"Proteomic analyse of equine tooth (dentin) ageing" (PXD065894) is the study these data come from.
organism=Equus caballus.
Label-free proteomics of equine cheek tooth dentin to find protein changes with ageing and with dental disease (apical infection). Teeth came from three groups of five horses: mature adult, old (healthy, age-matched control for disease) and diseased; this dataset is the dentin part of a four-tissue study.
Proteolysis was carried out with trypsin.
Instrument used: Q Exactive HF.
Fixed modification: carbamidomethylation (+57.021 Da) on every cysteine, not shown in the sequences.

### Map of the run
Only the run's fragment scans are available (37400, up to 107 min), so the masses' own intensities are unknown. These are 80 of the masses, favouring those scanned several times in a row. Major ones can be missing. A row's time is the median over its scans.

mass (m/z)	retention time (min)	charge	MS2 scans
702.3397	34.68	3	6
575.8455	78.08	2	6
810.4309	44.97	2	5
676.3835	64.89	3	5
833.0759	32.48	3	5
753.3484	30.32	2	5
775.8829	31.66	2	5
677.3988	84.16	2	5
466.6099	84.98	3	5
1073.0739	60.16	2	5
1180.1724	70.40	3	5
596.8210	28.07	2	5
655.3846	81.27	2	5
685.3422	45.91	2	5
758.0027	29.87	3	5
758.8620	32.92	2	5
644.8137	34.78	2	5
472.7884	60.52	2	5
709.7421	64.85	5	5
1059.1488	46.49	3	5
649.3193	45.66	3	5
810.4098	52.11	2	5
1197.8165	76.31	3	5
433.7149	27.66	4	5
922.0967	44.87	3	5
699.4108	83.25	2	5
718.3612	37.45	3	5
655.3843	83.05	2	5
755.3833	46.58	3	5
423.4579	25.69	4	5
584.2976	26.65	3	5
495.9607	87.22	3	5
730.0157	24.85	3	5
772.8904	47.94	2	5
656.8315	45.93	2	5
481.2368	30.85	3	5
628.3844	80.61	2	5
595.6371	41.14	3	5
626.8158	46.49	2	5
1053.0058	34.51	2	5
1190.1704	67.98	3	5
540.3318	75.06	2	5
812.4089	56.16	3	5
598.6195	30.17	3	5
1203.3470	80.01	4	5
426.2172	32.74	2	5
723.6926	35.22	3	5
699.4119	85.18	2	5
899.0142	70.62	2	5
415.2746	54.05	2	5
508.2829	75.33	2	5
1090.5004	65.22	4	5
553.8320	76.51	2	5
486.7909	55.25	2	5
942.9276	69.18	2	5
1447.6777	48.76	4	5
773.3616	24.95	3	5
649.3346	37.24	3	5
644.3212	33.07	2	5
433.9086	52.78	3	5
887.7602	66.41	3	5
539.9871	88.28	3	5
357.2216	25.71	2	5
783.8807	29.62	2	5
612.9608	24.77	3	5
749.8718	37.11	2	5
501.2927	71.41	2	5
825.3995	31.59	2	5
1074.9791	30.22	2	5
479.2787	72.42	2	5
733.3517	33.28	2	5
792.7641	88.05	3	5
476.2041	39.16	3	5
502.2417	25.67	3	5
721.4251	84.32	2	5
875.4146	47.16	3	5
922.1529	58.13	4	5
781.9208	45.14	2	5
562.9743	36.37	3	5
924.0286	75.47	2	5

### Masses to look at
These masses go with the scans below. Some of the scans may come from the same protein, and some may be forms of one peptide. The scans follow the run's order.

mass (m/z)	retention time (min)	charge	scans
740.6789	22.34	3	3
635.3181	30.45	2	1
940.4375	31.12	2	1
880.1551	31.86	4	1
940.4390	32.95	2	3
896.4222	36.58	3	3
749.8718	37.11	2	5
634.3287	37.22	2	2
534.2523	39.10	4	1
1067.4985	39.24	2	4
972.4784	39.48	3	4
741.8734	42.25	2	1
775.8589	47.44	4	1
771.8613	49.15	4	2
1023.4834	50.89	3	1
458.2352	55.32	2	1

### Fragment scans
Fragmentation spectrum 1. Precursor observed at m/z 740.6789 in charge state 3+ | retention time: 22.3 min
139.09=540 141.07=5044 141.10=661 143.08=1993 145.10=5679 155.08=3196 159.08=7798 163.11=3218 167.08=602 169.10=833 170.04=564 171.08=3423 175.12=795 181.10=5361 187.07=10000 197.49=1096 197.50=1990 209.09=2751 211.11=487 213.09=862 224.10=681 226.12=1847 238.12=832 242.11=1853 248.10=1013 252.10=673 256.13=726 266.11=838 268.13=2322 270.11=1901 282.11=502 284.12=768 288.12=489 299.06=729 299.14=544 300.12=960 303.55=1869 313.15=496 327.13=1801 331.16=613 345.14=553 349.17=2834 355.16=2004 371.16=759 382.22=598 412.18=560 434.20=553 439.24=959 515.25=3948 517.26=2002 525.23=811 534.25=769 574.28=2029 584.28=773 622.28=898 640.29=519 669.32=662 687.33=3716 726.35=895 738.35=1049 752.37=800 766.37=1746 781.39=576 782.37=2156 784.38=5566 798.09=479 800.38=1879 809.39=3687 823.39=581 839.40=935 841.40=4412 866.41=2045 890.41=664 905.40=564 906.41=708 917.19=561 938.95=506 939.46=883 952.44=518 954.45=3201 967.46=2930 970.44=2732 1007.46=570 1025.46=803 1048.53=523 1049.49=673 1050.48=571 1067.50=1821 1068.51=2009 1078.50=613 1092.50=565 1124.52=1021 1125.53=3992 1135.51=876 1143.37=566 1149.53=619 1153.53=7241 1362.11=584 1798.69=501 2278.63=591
Marked peaks: no assignments
Putative peptide: no peptide assigned

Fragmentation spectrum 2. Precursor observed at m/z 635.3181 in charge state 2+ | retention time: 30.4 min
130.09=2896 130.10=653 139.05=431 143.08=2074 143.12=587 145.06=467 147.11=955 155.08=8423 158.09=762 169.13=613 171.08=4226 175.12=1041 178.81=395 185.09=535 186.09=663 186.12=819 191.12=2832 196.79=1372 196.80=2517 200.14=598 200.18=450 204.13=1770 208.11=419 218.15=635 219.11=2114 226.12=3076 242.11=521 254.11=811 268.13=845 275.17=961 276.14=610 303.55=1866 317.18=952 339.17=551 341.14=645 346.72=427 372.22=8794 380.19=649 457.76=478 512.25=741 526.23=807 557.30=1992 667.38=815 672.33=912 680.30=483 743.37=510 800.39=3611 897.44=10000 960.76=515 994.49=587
Marked peaks: 147.11 y1+ +K, 218.15 y2+ +A, 275.17 y3+ +G, 372.22 y4+ +P, 557.30 y6+ +GQ, 672.33 y7+ +D, 743.37 y8+ +A, 800.39 y9+ +G, 897.44 y10+ +P, 994.49 y11+ +P, 219.11 b2+ +FA, 276.14 b3+ +G, 130.09 y1-NH3+, 200.14 y2-H2O+, 191.12 a2+, 155.08 GP internal, 158.09 GQ-CO internal, 186.09 GQ internal, 226.12 QP internal, 341.14 PGAD internal, 526.23 PGADGQ internal
Putative peptide: FAGPPGADGQPGAK
Estimated probability: 0.99

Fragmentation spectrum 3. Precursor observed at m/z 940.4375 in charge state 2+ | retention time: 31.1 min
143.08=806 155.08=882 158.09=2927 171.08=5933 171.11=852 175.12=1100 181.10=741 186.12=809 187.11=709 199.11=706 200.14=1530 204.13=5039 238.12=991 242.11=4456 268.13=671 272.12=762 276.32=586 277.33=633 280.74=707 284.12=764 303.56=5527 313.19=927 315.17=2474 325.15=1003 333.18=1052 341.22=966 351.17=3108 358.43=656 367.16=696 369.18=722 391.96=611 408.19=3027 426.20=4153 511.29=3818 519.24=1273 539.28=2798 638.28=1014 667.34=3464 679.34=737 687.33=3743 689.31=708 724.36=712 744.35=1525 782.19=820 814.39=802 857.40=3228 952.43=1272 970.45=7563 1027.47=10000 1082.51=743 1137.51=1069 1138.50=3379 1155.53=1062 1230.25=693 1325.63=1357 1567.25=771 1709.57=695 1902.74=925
Marked peaks: 204.13 y2+ +GK, 333.18 y3+ +E, 519.24 y5+ +GE, 687.33 y7+ +PA, 744.35 y8+ +G, 857.40 y9+ +P(ox), 970.45 y10+ +P(ox), 1027.47 y11+ +G, 1155.53 y12+ +Q, 1325.63 y14+ +GI, 186.12 y2-H2O+, 187.11 y2-NH3+, 315.17 y3-H2O+, 952.43 y10-H2O+, 1137.51 y12-H2O+, 1138.50 y12-NH3+, 272.12 a3+, 143.08 P(ox)G-CO internal, 155.08 GP internal, 171.08 P(ox)G internal, 171.11 GI internal, 181.10 PT-H2O internal, 199.11 PT internal, 268.13 P(ox)GP internal, 284.12 GP(ox)P(ox) internal, 369.18 P(ox)GPT internal, 426.20 P(ox)GPTG internal, 539.28 P(ox)GPTGI internal
Putative peptide: GEP(ox)GPTGIQGP(ox)P(ox)GPAGEEGK
Estimated probability: 0.55
Other candidates: GEPGP(ox)TGIQGP(ox)P(ox)GPAGEEGK 0.20
The peaks do not settle the modification site.

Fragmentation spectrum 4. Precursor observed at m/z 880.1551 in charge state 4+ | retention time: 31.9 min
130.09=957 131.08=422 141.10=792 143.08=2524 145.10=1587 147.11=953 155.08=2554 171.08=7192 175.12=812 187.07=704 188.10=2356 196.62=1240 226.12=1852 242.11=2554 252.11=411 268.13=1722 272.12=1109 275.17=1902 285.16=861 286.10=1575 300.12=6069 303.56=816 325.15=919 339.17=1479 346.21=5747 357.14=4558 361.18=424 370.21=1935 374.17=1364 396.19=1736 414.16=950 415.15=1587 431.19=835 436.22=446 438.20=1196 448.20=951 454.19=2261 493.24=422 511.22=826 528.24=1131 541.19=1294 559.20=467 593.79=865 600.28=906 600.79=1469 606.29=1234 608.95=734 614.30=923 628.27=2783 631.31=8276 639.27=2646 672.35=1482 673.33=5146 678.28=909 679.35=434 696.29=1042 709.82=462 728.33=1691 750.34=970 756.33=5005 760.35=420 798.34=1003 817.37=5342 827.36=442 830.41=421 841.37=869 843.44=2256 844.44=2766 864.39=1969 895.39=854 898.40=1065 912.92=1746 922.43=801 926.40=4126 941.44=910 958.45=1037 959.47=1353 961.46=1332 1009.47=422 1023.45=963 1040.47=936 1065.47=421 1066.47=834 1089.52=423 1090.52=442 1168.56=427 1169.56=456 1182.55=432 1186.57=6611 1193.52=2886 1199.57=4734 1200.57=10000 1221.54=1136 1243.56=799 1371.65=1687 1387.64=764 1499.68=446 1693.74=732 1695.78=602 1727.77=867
Marked peaks: 147.11 y1+ +K, 275.17 y3+ +GA, 346.21 y4+ +A, 631.31 y7+ +P(ox)GD, 760.35 y8+ +E, 817.37 y9+ +G, 1186.57 y13+, 593.79 y13++, 1371.65 y15+ +GQ, 1727.77 y19+, 864.39 y19++, 912.92 y20++ +P, 608.95 y20+++, 941.44 y21++ +G, 242.11 b3+ +GAP(ox), 414.16 b5+ +GD, 756.33 b8+ +RGE, 926.40 b10+ +P(ox)G, 1023.45 b11+ +P, 1193.52 b13+ +P(ox)G, 709.82 b16++ +PAG, 1693.74 b19+ +FAG, 130.09 y1-NH3+, 1168.56 y13-H2O+, 1182.55 y27-H2O++, 1065.47 b24-NH3++, 728.33 a8+, 898.40 a10+, 226.12 GPA internal, 268.13 P(ox)GP internal, 286.10 P(ox)GD internal, 300.12 GEP(ox) internal, 325.15 GPP(ox)G internal, 339.17 P(ox)GPA internal, 357.14 AP(ox)GD internal, 370.21 P(ox)GAK internal, 396.19 P(ox)GPAG internal, 415.15 EP(ox)GD internal, 436.22 PP(ox)GPA internal, 438.20 P(ox)GPP(ox)G internal, 454.19 PP(ox)GAD internal, 493.24 PP(ox)GPAG internal, 511.22 PP(ox)GADG internal, 628.27 P(ox)GDRGE internal, 1169.56 y13-H2O+ isotope
Putative peptide: GAP(ox)GDRGEP(ox)GPP(ox)GPAGFAGPP(ox)GADGQP(ox)GAKGEP(ox)GDAGAK
Estimated probability: 0.40

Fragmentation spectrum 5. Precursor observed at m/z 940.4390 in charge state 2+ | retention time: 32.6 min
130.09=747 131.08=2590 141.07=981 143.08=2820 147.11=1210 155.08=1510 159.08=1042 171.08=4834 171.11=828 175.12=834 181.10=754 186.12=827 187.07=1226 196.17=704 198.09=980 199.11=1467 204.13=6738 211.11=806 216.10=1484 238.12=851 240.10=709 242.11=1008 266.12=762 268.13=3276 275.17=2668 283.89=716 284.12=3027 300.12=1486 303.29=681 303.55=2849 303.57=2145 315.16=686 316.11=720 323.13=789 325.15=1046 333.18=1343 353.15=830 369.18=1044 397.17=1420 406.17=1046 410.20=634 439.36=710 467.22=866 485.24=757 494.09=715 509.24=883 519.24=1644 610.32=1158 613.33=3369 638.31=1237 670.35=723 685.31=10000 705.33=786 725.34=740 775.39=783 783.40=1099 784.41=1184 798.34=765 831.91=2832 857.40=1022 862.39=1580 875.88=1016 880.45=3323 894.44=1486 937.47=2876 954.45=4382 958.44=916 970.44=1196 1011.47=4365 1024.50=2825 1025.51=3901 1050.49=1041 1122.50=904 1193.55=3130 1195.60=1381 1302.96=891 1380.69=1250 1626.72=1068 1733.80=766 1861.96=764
Marked peaks: 147.11 y1+ +K, 204.13 y2+ +G, 333.18 y3+ +E, 519.24 y5+ +GE, 857.40 y9+, 954.45 y10+ +P, 1011.47 y11+ +G, 187.07 b2+ +GE, 300.12 b3+ +P(ox), 1193.55 b13+, 130.09 y1-NH3+, 186.12 y2-H2O+, 315.16 y3-H2O+, 1122.50 y12-NH3+, 159.08 a2+, 268.13 GPP(ox) internal, 284.12 P(ox)GP(ox) internal, 316.11 GEE internal, 325.15 GPP(ox)G internal
Putative peptide: GEP(ox)GP(ox)TGIQGPP(ox)GPAGEEGK
Estimated probability: 0.40

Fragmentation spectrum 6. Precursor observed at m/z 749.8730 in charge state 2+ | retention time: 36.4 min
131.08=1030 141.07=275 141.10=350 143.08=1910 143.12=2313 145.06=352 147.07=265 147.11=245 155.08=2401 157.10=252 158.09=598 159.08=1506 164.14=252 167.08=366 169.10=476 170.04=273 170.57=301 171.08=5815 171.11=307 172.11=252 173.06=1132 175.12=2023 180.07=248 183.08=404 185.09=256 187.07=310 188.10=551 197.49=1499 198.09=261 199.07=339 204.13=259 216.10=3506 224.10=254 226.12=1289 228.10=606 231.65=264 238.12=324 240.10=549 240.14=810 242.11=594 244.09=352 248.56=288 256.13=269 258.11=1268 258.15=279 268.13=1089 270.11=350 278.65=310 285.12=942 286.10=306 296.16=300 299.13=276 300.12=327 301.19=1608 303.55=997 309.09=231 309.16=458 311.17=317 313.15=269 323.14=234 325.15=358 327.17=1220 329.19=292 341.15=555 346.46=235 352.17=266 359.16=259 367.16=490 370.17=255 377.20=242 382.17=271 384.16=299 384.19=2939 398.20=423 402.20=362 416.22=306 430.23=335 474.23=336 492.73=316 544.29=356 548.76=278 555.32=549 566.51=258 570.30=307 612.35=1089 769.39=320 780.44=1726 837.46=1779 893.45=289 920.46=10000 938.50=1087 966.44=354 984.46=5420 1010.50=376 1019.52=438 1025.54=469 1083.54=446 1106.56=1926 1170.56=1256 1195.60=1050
Marked peaks: 175.12 y1+ +R, 570.30 y6+, 984.46 y10+, 492.73 y10++, 1083.54 y11+ +V, 159.08 b2+ +SA, 216.10 b3+ +G, 329.19 b4+ +I, 416.22 b5+ +S, 1170.56 b13+, 158.09 y1-NH3+, 920.46 y10-CH4SO+, 966.44 y10-H2O+, 1019.52 y11-CH4SO+, 1106.56 y12-CH4SO+, 141.07 b2-H2O+, 198.09 b3-H2O+, 311.17 b4-H2O+, 398.20 b5-H2O+, 131.08 a2+, 188.10 a3+, 301.19 a4+, 224.10 GPS-H2O internal, 240.14 GIS-H2O internal, 242.11 GPS internal, 258.15 GIS internal, 268.13 P(ox)GP internal, 299.13 GPSG internal
Putative peptide: SAGISVP(ox)GPM(ox)GPSGPR
Estimated probability: 0.55
Other candidates: SAGISVP(ox)GP(ox)MGPSGPR 0.10
The peaks do not settle the modification site.

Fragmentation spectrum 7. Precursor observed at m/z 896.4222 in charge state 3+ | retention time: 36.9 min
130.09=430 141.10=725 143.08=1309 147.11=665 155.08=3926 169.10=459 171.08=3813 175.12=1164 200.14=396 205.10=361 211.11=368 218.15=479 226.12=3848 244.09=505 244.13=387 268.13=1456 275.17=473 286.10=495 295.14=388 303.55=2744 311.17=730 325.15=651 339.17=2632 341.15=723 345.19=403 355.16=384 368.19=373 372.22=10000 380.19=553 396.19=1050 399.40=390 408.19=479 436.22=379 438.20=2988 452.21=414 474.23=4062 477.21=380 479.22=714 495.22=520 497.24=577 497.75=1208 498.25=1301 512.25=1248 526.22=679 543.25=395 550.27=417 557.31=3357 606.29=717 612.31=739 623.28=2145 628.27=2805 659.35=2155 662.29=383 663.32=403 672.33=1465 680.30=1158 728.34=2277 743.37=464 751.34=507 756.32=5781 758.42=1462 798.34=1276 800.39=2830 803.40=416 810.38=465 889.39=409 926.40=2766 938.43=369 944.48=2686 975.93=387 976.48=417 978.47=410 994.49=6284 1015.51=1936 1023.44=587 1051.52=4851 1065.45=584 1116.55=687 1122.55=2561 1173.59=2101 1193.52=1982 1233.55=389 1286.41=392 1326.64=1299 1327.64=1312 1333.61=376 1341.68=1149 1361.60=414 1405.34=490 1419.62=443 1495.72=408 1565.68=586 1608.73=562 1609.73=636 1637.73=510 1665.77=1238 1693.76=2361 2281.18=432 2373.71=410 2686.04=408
Relative to scan 2, this peptide measures about 1417.62 Da heavier. Recurring here: that scan's y2+, y3+, y4+, y6+, y7+, y8+, y9+ and y11+. Moved by the same mass: scan 2's b3+ to 1693.76 (b19+ here).
Marked peaks: 147.11 y1+ +K, 218.15 y2+ +A, 275.17 y3+ +G, 372.22 y4+ +P, 557.31 y6+ +GQ, 672.33 y7+ +D, 743.37 y8+ +A, 800.39 y9+ +G, 994.49 y11+ +PP, 497.75 y11++, 1051.52 y12+ +G, 1122.55 y13+ +A, 1326.64 y15+ +GF, 756.32 b8+, 926.40 b10+ +P(ox)G, 1023.44 b11+ +P, 1193.52 b13+ +P(ox)G, 1361.60 b15+ +PA, 1565.68 b17+ +GF, 1693.76 b19+ +AG, 130.09 y1-NH3+, 200.14 y2-H2O+, 976.48 y11-H2O+, 728.34 a8+, 1333.61 a15+, 1665.77 a19+, 226.12 GPA internal, 244.09 GAD internal, 268.13 P(ox)GP internal, 286.10 P(ox)GD internal, 325.15 GPP(ox)G internal, 339.17 P(ox)GPA internal, 341.15 PGAD internal, 396.19 P(ox)GPAG internal, 436.22 PP(ox)GPA internal, 438.20 P(ox)GPP(ox)G internal, 495.22 PPGADG internal, 526.22 PGADGQ internal, 543.25 P(ox)GPAGF internal, 628.27 P(ox)GDRGE internal, 498.25 y11++ isotope, 1327.64 y15+ isotope
Putative peptide: GAP(ox)GDRGEP(ox)GPP(ox)GPAGFAGPPGADGQPGAK
Estimated probability: 0.75

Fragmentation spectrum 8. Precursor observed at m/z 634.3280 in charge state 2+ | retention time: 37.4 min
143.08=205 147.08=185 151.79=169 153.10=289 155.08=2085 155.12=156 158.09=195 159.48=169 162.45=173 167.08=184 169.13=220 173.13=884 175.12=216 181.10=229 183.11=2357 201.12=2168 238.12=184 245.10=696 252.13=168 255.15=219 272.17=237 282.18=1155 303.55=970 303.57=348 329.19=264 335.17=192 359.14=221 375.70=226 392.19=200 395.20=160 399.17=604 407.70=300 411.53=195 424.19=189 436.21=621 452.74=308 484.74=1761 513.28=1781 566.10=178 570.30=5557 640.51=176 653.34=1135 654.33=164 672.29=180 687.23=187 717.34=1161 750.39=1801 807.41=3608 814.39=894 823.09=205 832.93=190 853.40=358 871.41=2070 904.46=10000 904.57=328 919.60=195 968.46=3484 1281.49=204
Marked peaks: 175.12 y1+ +R, 272.17 y2+ +P, 329.19 y3+ +G, 513.28 y5+ +PS, 570.30 y6+ +G, 717.34 y7+ +M(ox), 814.39 y8+ +P, 407.70 y8++, 871.41 y9+ +G, 436.21 y9++, 968.46 y10+ +P, 484.74 y10++, 201.12 b2+ +IS, 158.09 y1-NH3+, 255.15 y2-NH3+, 653.34 y7-CH4SO+, 750.39 y8-CH4SO+, 375.70 y8-CH4SO++, 807.41 y9-CH4SO+, 853.40 y9-H2O+, 904.46 y10-CH4SO+, 452.74 y10-CH4SO++, 183.11 b2-H2O+, 282.18 b3-H2O+, 173.13 a2+, 155.08 PG internal, 245.10 PM(ox) internal, 252.13 PGP internal, 359.14 GPM(ox)G internal, 399.17 PGPM(ox) internal
Putative peptide: ISVPGPM(ox)GPSGPR
Estimated probability: 0.98

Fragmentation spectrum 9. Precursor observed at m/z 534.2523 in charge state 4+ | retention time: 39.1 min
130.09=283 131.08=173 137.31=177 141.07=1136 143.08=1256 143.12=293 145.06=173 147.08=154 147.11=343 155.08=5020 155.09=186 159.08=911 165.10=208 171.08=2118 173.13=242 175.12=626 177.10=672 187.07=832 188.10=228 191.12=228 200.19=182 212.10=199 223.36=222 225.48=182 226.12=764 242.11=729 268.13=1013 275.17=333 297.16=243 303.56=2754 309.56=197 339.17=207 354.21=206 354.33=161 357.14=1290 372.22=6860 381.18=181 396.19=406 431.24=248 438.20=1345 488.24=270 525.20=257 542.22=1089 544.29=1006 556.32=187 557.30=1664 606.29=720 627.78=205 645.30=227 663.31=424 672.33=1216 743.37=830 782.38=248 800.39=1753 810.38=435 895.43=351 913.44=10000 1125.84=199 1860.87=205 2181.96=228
Marked peaks: 147.11 y1+ +K, 275.17 y3+ +GA, 372.22 y4+ +P, 557.30 y6+ +GQ, 672.33 y7+ +D, 743.37 y8+ +A, 800.39 y9+ +G, 913.44 y10+ +P(ox), 187.07 b2+ +GE, 357.14 b4+ +P(ox)G, 130.09 y1-NH3+, 354.21 y4-H2O+, 782.38 y9-H2O+, 895.43 y10-H2O+, 663.31 y15-NH3++, 159.08 a2+, 143.08 P(ox)G-CO internal, 155.08 GP internal, 171.08 P(ox)G internal, 226.12 QP internal, 242.11 P(ox)GA internal, 268.13 P(ox)GP internal, 339.17 P(ox)GPA internal, 381.18 P(ox)GPP(ox) internal, 396.19 P(ox)GPAG internal, 438.20 P(ox)GPP(ox)G internal, 542.22 P(ox)GADGQ internal
Putative peptide: GEP(ox)GPP(ox)GPAGFAGPP(ox)GADGQPGAK
Estimated probability: 0.30

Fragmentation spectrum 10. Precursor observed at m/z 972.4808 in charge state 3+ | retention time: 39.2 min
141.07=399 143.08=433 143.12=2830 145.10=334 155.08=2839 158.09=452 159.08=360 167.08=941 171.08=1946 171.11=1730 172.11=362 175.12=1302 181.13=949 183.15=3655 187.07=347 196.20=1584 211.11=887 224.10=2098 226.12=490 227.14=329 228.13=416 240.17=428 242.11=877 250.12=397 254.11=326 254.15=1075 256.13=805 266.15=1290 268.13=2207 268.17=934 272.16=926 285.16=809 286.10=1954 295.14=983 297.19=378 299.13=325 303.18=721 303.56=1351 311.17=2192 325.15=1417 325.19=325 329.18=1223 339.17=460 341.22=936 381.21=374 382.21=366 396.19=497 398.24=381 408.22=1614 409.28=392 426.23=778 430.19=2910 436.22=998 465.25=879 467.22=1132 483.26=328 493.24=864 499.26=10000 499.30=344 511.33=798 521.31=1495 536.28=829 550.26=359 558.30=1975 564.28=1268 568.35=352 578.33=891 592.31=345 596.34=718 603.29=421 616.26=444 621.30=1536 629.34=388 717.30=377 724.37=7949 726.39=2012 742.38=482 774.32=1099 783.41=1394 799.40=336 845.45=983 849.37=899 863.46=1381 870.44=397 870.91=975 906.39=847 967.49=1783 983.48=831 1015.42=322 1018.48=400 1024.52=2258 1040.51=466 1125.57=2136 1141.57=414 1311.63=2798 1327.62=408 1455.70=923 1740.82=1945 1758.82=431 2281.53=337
Marked peaks: 175.12 y1+ +R, 303.18 y3+ +GA, 558.30 y6+ +GPT, 629.34 y7+ +A, 726.39 y8+ +P, 783.41 y9+ +G, 870.44 y10+ +S, 983.48 y11+ +P(ox), 1040.51 y12+ +G, 1141.57 y13+ +T, 1327.62 y15+ +GE, 1740.82 y19+, 870.91 y19++, 171.11 b2+ +GL, 272.16 b3+ +T, 329.18 b4+ +G, 426.23 b5+ +P, 596.34 b7+ +IG, 863.46 b10+ +PP(ox)G, 158.09 y1-NH3+, 254.15 b3-H2O+, 311.17 b4-H2O+, 408.22 b5-H2O+, 521.31 b6-H2O+, 578.33 b7-H2O+, 845.45 b10-H2O+, 143.12 a2+, 398.24 a5+, 568.35 a7+, 226.12 GPA internal, 242.11 GP(ox)A internal, 256.13 TGP internal, 268.13 GPP(ox) internal, 268.17 GPI internal, 286.10 P(ox)GD internal, 299.13 GP(ox)AG internal, 325.15 GPP(ox)G internal, 325.19 GPIG internal, 381.21 IGPP(ox) internal, 430.19 DKGE internal
Putative peptide: GLTGPIGPP(ox)GP(ox)AGAP(ox)GDKGETGP(ox)SGPAGPTGAR
Estimated probability: 0.65

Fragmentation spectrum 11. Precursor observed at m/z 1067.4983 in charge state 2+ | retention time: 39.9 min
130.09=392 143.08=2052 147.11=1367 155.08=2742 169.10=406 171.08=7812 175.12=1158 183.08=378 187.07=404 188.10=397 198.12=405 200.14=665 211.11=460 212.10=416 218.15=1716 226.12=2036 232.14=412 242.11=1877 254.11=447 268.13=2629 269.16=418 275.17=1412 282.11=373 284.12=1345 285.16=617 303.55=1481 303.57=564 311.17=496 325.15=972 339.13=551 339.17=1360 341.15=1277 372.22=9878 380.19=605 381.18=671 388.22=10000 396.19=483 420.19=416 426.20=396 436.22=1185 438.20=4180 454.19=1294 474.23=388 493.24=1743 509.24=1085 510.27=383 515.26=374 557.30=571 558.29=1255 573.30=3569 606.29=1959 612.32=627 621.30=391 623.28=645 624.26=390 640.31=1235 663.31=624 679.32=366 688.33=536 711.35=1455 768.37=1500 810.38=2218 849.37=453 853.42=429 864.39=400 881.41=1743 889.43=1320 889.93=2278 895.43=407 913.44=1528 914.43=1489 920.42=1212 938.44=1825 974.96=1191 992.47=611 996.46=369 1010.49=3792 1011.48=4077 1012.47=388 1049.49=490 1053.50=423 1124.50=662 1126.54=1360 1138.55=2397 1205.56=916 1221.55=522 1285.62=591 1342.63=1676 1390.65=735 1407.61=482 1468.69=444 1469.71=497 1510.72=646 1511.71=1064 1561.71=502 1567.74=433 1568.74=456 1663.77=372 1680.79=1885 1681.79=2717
Against scan 2, this peptide measures about 864.36 Da heavier. Shared peaks include that scan's y1+, y2+ and y3+.
Marked peaks: 147.11 y1+ +K, 218.15 y2+ +A, 275.17 y3+ +G, 388.22 y4+ +P(ox), 573.30 y6+ +GQ, 688.33 y7+ +D, 913.44 y10+ +PGA, 1010.49 y11+ +P, 1138.55 y13+ +AG, 1285.62 y14+ +F, 1342.63 y15+ +G, 1510.72 y17+ +PA, 1567.74 y18+ +G, 1680.79 y19+ +P(ox), 889.43 y20++ +P, 187.07 b2+ +GE, 454.19 b5+ +P(ox)GP, 624.26 b7+ +P(ox)G, 849.37 b10+ +PAG, 1124.50 b13+ +FAG, 1221.55 b14+ +P, 1561.71 b18+, 130.09 y1-NH3+, 200.14 y2-H2O+, 895.43 y10-H2O+, 992.47 y11-H2O+, 663.31 y15-NH3++, 1663.77 y19-NH3+, 282.11 b3-H2O+, 339.13 b4-H2O+, 426.20 a5+, 226.12 GPA internal, 242.11 P(ox)GA internal, 268.13 P(ox)GP internal, 325.15 GPP(ox)G internal, 339.17 P(ox)GPA internal, 341.15 PGAD internal, 381.18 P(ox)GPP(ox) internal, 396.19 P(ox)GPAG internal, 436.22 PP(ox)GPA internal, 438.20 P(ox)GPP(ox)G internal, 493.24 PP(ox)GPAG internal, 889.93 y20++ isotope, 1568.74 y18+ isotope, 1681.79 y19+ isotope
Putative peptide: GEP(ox)GPP(ox)GPAGFAGPPGADGQP(ox)GAK
Estimated probability: 0.70

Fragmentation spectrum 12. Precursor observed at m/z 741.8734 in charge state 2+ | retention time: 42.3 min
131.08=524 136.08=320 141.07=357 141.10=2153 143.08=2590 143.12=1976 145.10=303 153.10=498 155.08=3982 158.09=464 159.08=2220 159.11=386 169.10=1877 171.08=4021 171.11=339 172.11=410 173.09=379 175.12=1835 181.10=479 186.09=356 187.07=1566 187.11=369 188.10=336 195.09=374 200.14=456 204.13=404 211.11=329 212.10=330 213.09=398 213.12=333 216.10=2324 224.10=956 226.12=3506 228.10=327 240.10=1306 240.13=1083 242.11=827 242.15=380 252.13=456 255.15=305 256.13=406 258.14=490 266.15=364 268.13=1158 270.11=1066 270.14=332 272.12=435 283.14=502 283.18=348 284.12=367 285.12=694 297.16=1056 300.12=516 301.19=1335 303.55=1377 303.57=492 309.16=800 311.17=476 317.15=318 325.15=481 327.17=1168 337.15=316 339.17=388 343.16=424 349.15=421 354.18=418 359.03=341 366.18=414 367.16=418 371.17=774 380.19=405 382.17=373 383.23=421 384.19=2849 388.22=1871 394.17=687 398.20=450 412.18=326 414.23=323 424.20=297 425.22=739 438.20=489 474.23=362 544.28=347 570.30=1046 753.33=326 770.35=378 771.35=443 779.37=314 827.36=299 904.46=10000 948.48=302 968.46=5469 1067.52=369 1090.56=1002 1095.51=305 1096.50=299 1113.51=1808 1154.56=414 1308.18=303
Marked peaks: 175.12 y1+ +R, 570.30 y6+, 968.46 y10+, 159.08 b2+ +SA, 216.10 b3+ +G, 1067.52 b12+, 1154.56 b13+ +S, 158.09 y1-NH3+, 255.15 y2-NH3+, 141.07 b2-H2O+, 311.17 b4-H2O+, 398.20 b5-H2O+, 131.08 a2+, 188.10 a3+
Putative peptide: SAGISVP(ox)GPMGPSGPR
Estimated probability: 0.30
Other candidates: SAGISVPGPM(ox)GPSGPR 0.10
The peaks do not settle the modification site.

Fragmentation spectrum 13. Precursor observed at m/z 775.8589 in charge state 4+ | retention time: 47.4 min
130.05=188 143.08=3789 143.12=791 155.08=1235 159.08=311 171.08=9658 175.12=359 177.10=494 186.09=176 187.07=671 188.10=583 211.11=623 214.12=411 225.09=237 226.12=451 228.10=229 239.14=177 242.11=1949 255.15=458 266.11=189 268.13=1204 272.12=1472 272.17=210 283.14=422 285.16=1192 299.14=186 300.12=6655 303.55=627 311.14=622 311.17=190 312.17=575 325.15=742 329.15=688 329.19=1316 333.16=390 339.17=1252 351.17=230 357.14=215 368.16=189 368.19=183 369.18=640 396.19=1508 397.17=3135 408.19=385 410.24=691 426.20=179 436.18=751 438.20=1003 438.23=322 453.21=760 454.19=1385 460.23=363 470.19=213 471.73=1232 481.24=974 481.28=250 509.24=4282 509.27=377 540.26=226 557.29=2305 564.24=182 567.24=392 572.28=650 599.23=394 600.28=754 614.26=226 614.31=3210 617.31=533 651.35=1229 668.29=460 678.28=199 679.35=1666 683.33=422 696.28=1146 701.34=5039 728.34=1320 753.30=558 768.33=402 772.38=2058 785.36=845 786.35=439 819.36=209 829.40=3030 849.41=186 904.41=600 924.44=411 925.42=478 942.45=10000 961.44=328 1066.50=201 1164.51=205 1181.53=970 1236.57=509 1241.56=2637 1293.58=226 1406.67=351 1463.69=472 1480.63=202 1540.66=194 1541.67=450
Marked peaks: 175.12 y1+ +R, 272.17 y2+ +P, 329.19 y3+ +G, 460.23 y4+ +M, 557.29 y5+ +P, 614.31 y6+ +G, 701.34 y7+ +S, 772.38 y8+ +A, 829.40 y9+ +G, 942.45 y10+ +P(ox), 471.73 y10++, 1241.56 y13+ +P(ox)GE, 1540.66 y16+ +P(ox)GE, 819.36 y17++ +P, 438.23 b5+, 679.35 b8+ +P(ox)GA, 849.41 b10+ +P(ox)G, 1406.67 b15+, 1463.69 b16+ +G, 255.15 y2-NH3+, 312.17 y3-NH3+, 540.26 y5-NH3+, 683.33 y7-H2O+, 924.44 y10-H2O+, 925.42 y10-NH3+, 143.12 a2+, 410.24 a5+, 651.35 a8+, 242.11 P(ox)GA internal, 268.13 P(ox)GP internal, 283.14 GPQ internal, 299.14 GAP(ox)G internal, 300.12 P(ox)GE internal, 325.15 GPP(ox)G internal, 329.15 P(ox)GAS internal, 333.16 QGF internal, 339.17 PP(ox)GA internal, 357.14 GEP(ox)G internal, 396.19 P(ox)GPQ internal, 397.17 PP(ox)GE internal, 438.20 P(ox)GPP(ox)G internal, 453.21 P(ox)GPQG internal, 470.19 P(ox)GEP(ox)G internal, 509.24 P(ox)GPP(ox)GA internal, 567.24 PP(ox)GEP(ox)G internal, 599.23 P(ox)GEP(ox)GE internal, 600.28 P(ox)GPQGF internal
Putative peptide: GLP(ox)GPP(ox)GAP(ox)GPQGFQGPP(ox)GEP(ox)GEP(ox)GASGPMGPR
Estimated probability: 0.65

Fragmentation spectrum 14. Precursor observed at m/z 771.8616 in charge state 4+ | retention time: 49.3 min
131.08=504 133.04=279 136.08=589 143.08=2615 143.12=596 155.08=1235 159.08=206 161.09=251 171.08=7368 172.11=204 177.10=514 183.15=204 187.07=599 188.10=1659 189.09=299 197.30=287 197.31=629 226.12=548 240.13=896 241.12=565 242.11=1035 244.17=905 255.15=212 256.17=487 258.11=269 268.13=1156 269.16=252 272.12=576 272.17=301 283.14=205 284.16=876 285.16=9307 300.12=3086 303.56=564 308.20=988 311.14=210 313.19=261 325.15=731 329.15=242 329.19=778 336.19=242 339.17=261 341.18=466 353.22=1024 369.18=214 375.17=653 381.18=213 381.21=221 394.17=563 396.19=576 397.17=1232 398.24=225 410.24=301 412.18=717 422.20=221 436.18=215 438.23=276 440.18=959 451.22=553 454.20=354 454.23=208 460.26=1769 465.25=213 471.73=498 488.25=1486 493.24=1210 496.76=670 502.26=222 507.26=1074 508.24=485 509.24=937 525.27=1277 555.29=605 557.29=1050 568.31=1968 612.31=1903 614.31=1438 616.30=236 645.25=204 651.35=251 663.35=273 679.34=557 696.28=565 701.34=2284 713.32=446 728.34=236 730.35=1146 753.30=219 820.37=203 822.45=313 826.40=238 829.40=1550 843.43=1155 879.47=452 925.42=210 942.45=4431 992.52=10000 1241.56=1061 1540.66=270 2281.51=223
Marked peaks: 272.17 y2+ +PR, 329.19 y3+ +G, 557.29 y5+ +PM, 614.31 y6+ +G, 701.34 y7+ +S, 829.40 y9+ +GA, 942.45 y10+ +P(ox), 471.73 y10++, 1241.56 y13+ +P(ox)GE, 1540.66 y16+ +P(ox)GE, 284.16 b3+ +GLP(ox), 341.18 b4+ +G, 438.23 b5+ +P, 679.34 b8+ +P(ox)GA, 255.15 y2-NH3+, 925.42 y10-NH3+, 143.12 a2+, 256.17 a3+, 313.19 a4+, 410.24 a5+, 651.35 a8+
Putative peptide: GLP(ox)GPP(ox)GAPGPQGFQGPP(ox)GEP(ox)GEP(ox)GASGPMGPR
Estimated probability: 0.15
Other candidates: GLP(ox)GPPGAP(ox)GPQGFQGPP(ox)GEP(ox)GEP(ox)GASGPMGPR 0.10; GLP(ox)GPP(ox)GAP(ox)GPQGFQGPPGEP(ox)GEP(ox)GASGPMGPR 0.05
The peaks do not settle the modification site.

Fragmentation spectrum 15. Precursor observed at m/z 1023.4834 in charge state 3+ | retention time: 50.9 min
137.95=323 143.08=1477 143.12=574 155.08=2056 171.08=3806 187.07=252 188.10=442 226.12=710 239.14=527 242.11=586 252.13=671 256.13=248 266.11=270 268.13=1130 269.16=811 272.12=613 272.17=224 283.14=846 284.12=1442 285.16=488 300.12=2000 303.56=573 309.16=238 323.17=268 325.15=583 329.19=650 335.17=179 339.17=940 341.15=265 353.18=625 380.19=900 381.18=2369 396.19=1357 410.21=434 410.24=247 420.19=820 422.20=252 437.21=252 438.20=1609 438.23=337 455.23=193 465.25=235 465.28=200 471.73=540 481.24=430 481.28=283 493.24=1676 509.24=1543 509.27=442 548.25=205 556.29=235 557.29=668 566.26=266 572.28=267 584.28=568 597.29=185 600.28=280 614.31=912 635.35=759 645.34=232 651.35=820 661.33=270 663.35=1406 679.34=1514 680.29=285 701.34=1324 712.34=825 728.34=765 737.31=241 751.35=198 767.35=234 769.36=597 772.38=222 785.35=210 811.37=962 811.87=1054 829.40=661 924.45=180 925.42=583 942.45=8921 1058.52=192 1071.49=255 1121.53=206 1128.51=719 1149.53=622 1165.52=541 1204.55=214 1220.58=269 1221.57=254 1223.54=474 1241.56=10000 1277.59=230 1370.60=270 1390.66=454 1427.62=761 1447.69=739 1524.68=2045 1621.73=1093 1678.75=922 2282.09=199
Marked peaks: 272.17 y2+ +PR, 329.19 y3+ +G, 557.29 y5+ +PM, 614.31 y6+ +G, 701.34 y7+ +S, 772.38 y8+ +A, 829.40 y9+ +G, 942.45 y10+ +P(ox), 471.73 y10++, 1071.49 y11+ +E, 1128.51 y12+ +G, 1241.56 y13+ +P(ox), 1370.60 y14+ +E, 1427.62 y15+ +G, 1524.68 y16+ +P, 1621.73 y17+ +P, 811.37 y17++, 1678.75 y18+ +G, 438.23 b5+, 679.34 b8+ +P(ox)GA, 1058.52 b12+, 1390.66 b15+ +GFQ, 1447.69 b16+ +G, 597.29 y6-NH3+, 924.45 y10-H2O+, 925.42 y10-NH3+, 1223.54 y13-H2O+, 323.17 b4-H2O+, 661.33 b8-H2O+, 143.12 a2+, 410.24 a5+, 651.35 a8+, 143.08 P(ox)G-CO internal, 155.08 GP internal, 171.08 P(ox)G internal, 187.07 GE internal, 226.12 PQ internal, 242.11 P(ox)GA internal, 252.13 PGP internal, 266.11 PGE-H2O internal, 268.13 P(ox)GP internal, 283.14 GPQ internal, 284.12 PGE internal, 300.12 GEP(ox) internal, 309.16 GPPG internal, 325.15 GPP(ox)G internal, 339.17 PP(ox)GA internal, 380.19 PGPQ internal, 381.18 P(ox)GPP(ox) internal, 396.19 P(ox)GAPG internal, 437.21 PGPQG internal, 438.20 P(ox)GPP(ox)G internal, 493.24 PP(ox)GAPG internal, 509.24 P(ox)GPP(ox)GA internal, 584.28 PGPQGF internal, 811.87 y17++ isotope
Putative peptide: GLP(ox)GPP(ox)GAPGPQGFQGPPGEP(ox)GEP(ox)GASGPMGPR
Estimated probability: 0.70

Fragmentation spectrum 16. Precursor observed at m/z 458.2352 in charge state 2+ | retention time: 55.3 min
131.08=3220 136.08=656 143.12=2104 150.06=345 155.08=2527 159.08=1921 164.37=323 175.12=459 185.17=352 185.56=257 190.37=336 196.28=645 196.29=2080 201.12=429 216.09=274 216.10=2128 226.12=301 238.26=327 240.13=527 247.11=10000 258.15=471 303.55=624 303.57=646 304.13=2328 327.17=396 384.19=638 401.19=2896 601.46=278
Marked peaks: 150.06 y1+ +M, 247.11 y2+ +P, 304.13 y3+ +G, 401.19 y4+ +P, 159.08 b2+ +SA, 216.10 b3+ +G, 131.08 a2+, 155.08 PG internal, 201.12 IS internal, 240.13 GIS-H2O internal, 258.15 GIS internal
Putative peptide: SAGISVPGPM
Estimated probability: 0.99

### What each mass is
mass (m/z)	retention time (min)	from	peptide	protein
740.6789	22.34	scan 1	unknown	-
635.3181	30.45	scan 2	FAGPPGADGQPGAK	COL1A1
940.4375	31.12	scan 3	GEP(ox)GPTGIQGP(ox)P(ox)GPAGEEGK (uncertain)	COL1A1, if the peptide is right
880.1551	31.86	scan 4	GAP(ox)GDRGEP(ox)GPP(ox)GPAGFAGPP(ox)GADGQP(ox)GAKGEP(ox)GDAGAK (only a guess)	COL1A1, if the peptide is right
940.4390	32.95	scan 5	GEP(ox)GP(ox)TGIQGPP(ox)GPAGEEGK (only a guess)	COL1A1, if the peptide is right
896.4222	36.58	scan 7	GAP(ox)GDRGEP(ox)GPP(ox)GPAGFAGPPGADGQPGAK (uncertain)	COL1A1, if the peptide is right
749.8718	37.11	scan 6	SAGISVP(ox)GPM(ox)GPSGPR (uncertain)	COL1A1, if the peptide is right
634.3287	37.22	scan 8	ISVPGPM(ox)GPSGPR	COL1A1
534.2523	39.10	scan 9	GEP(ox)GPP(ox)GPAGFAGPP(ox)GADGQPGAK (only a guess)	COL1A1, if the peptide is right
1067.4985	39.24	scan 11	GEP(ox)GPP(ox)GPAGFAGPPGADGQP(ox)GAK (uncertain)	COL1A1, if the peptide is right
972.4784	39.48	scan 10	GLTGPIGPP(ox)GP(ox)AGAP(ox)GDKGETGP(ox)SGPAGPTGAR (uncertain)	COL1A1, if the peptide is right
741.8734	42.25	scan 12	SAGISVP(ox)GPMGPSGPR (only a guess)	COL1A1, if the peptide is right
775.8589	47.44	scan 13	GLP(ox)GPP(ox)GAP(ox)GPQGFQGPP(ox)GEP(ox)GEP(ox)GASGPMGPR (uncertain)	COL1A1, if the peptide is right
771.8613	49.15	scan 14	GLP(ox)GPP(ox)GAPGPQGFQGPP(ox)GEP(ox)GEP(ox)GASGPMGPR (only a guess)	COL1A1, if the peptide is right
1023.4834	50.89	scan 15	GLP(ox)GPP(ox)GAPGPQGFQGPPGEP(ox)GEP(ox)GASGPMGPR (uncertain)	COL1A1, if the peptide is right
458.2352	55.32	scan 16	SAGISVPGPM	COL1A1

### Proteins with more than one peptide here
- Scans 2, 8 and 16: 3 peptides of Collagen type I alpha 1 chain (COL1A1, A0A9L0RB71). These scans cover residues 163-178 and 804-817 of its 1455 residues. Scans 3, 4, 5, 6, 7, 9, 10, 11, 12, 13, 14 and 15 may belong here too.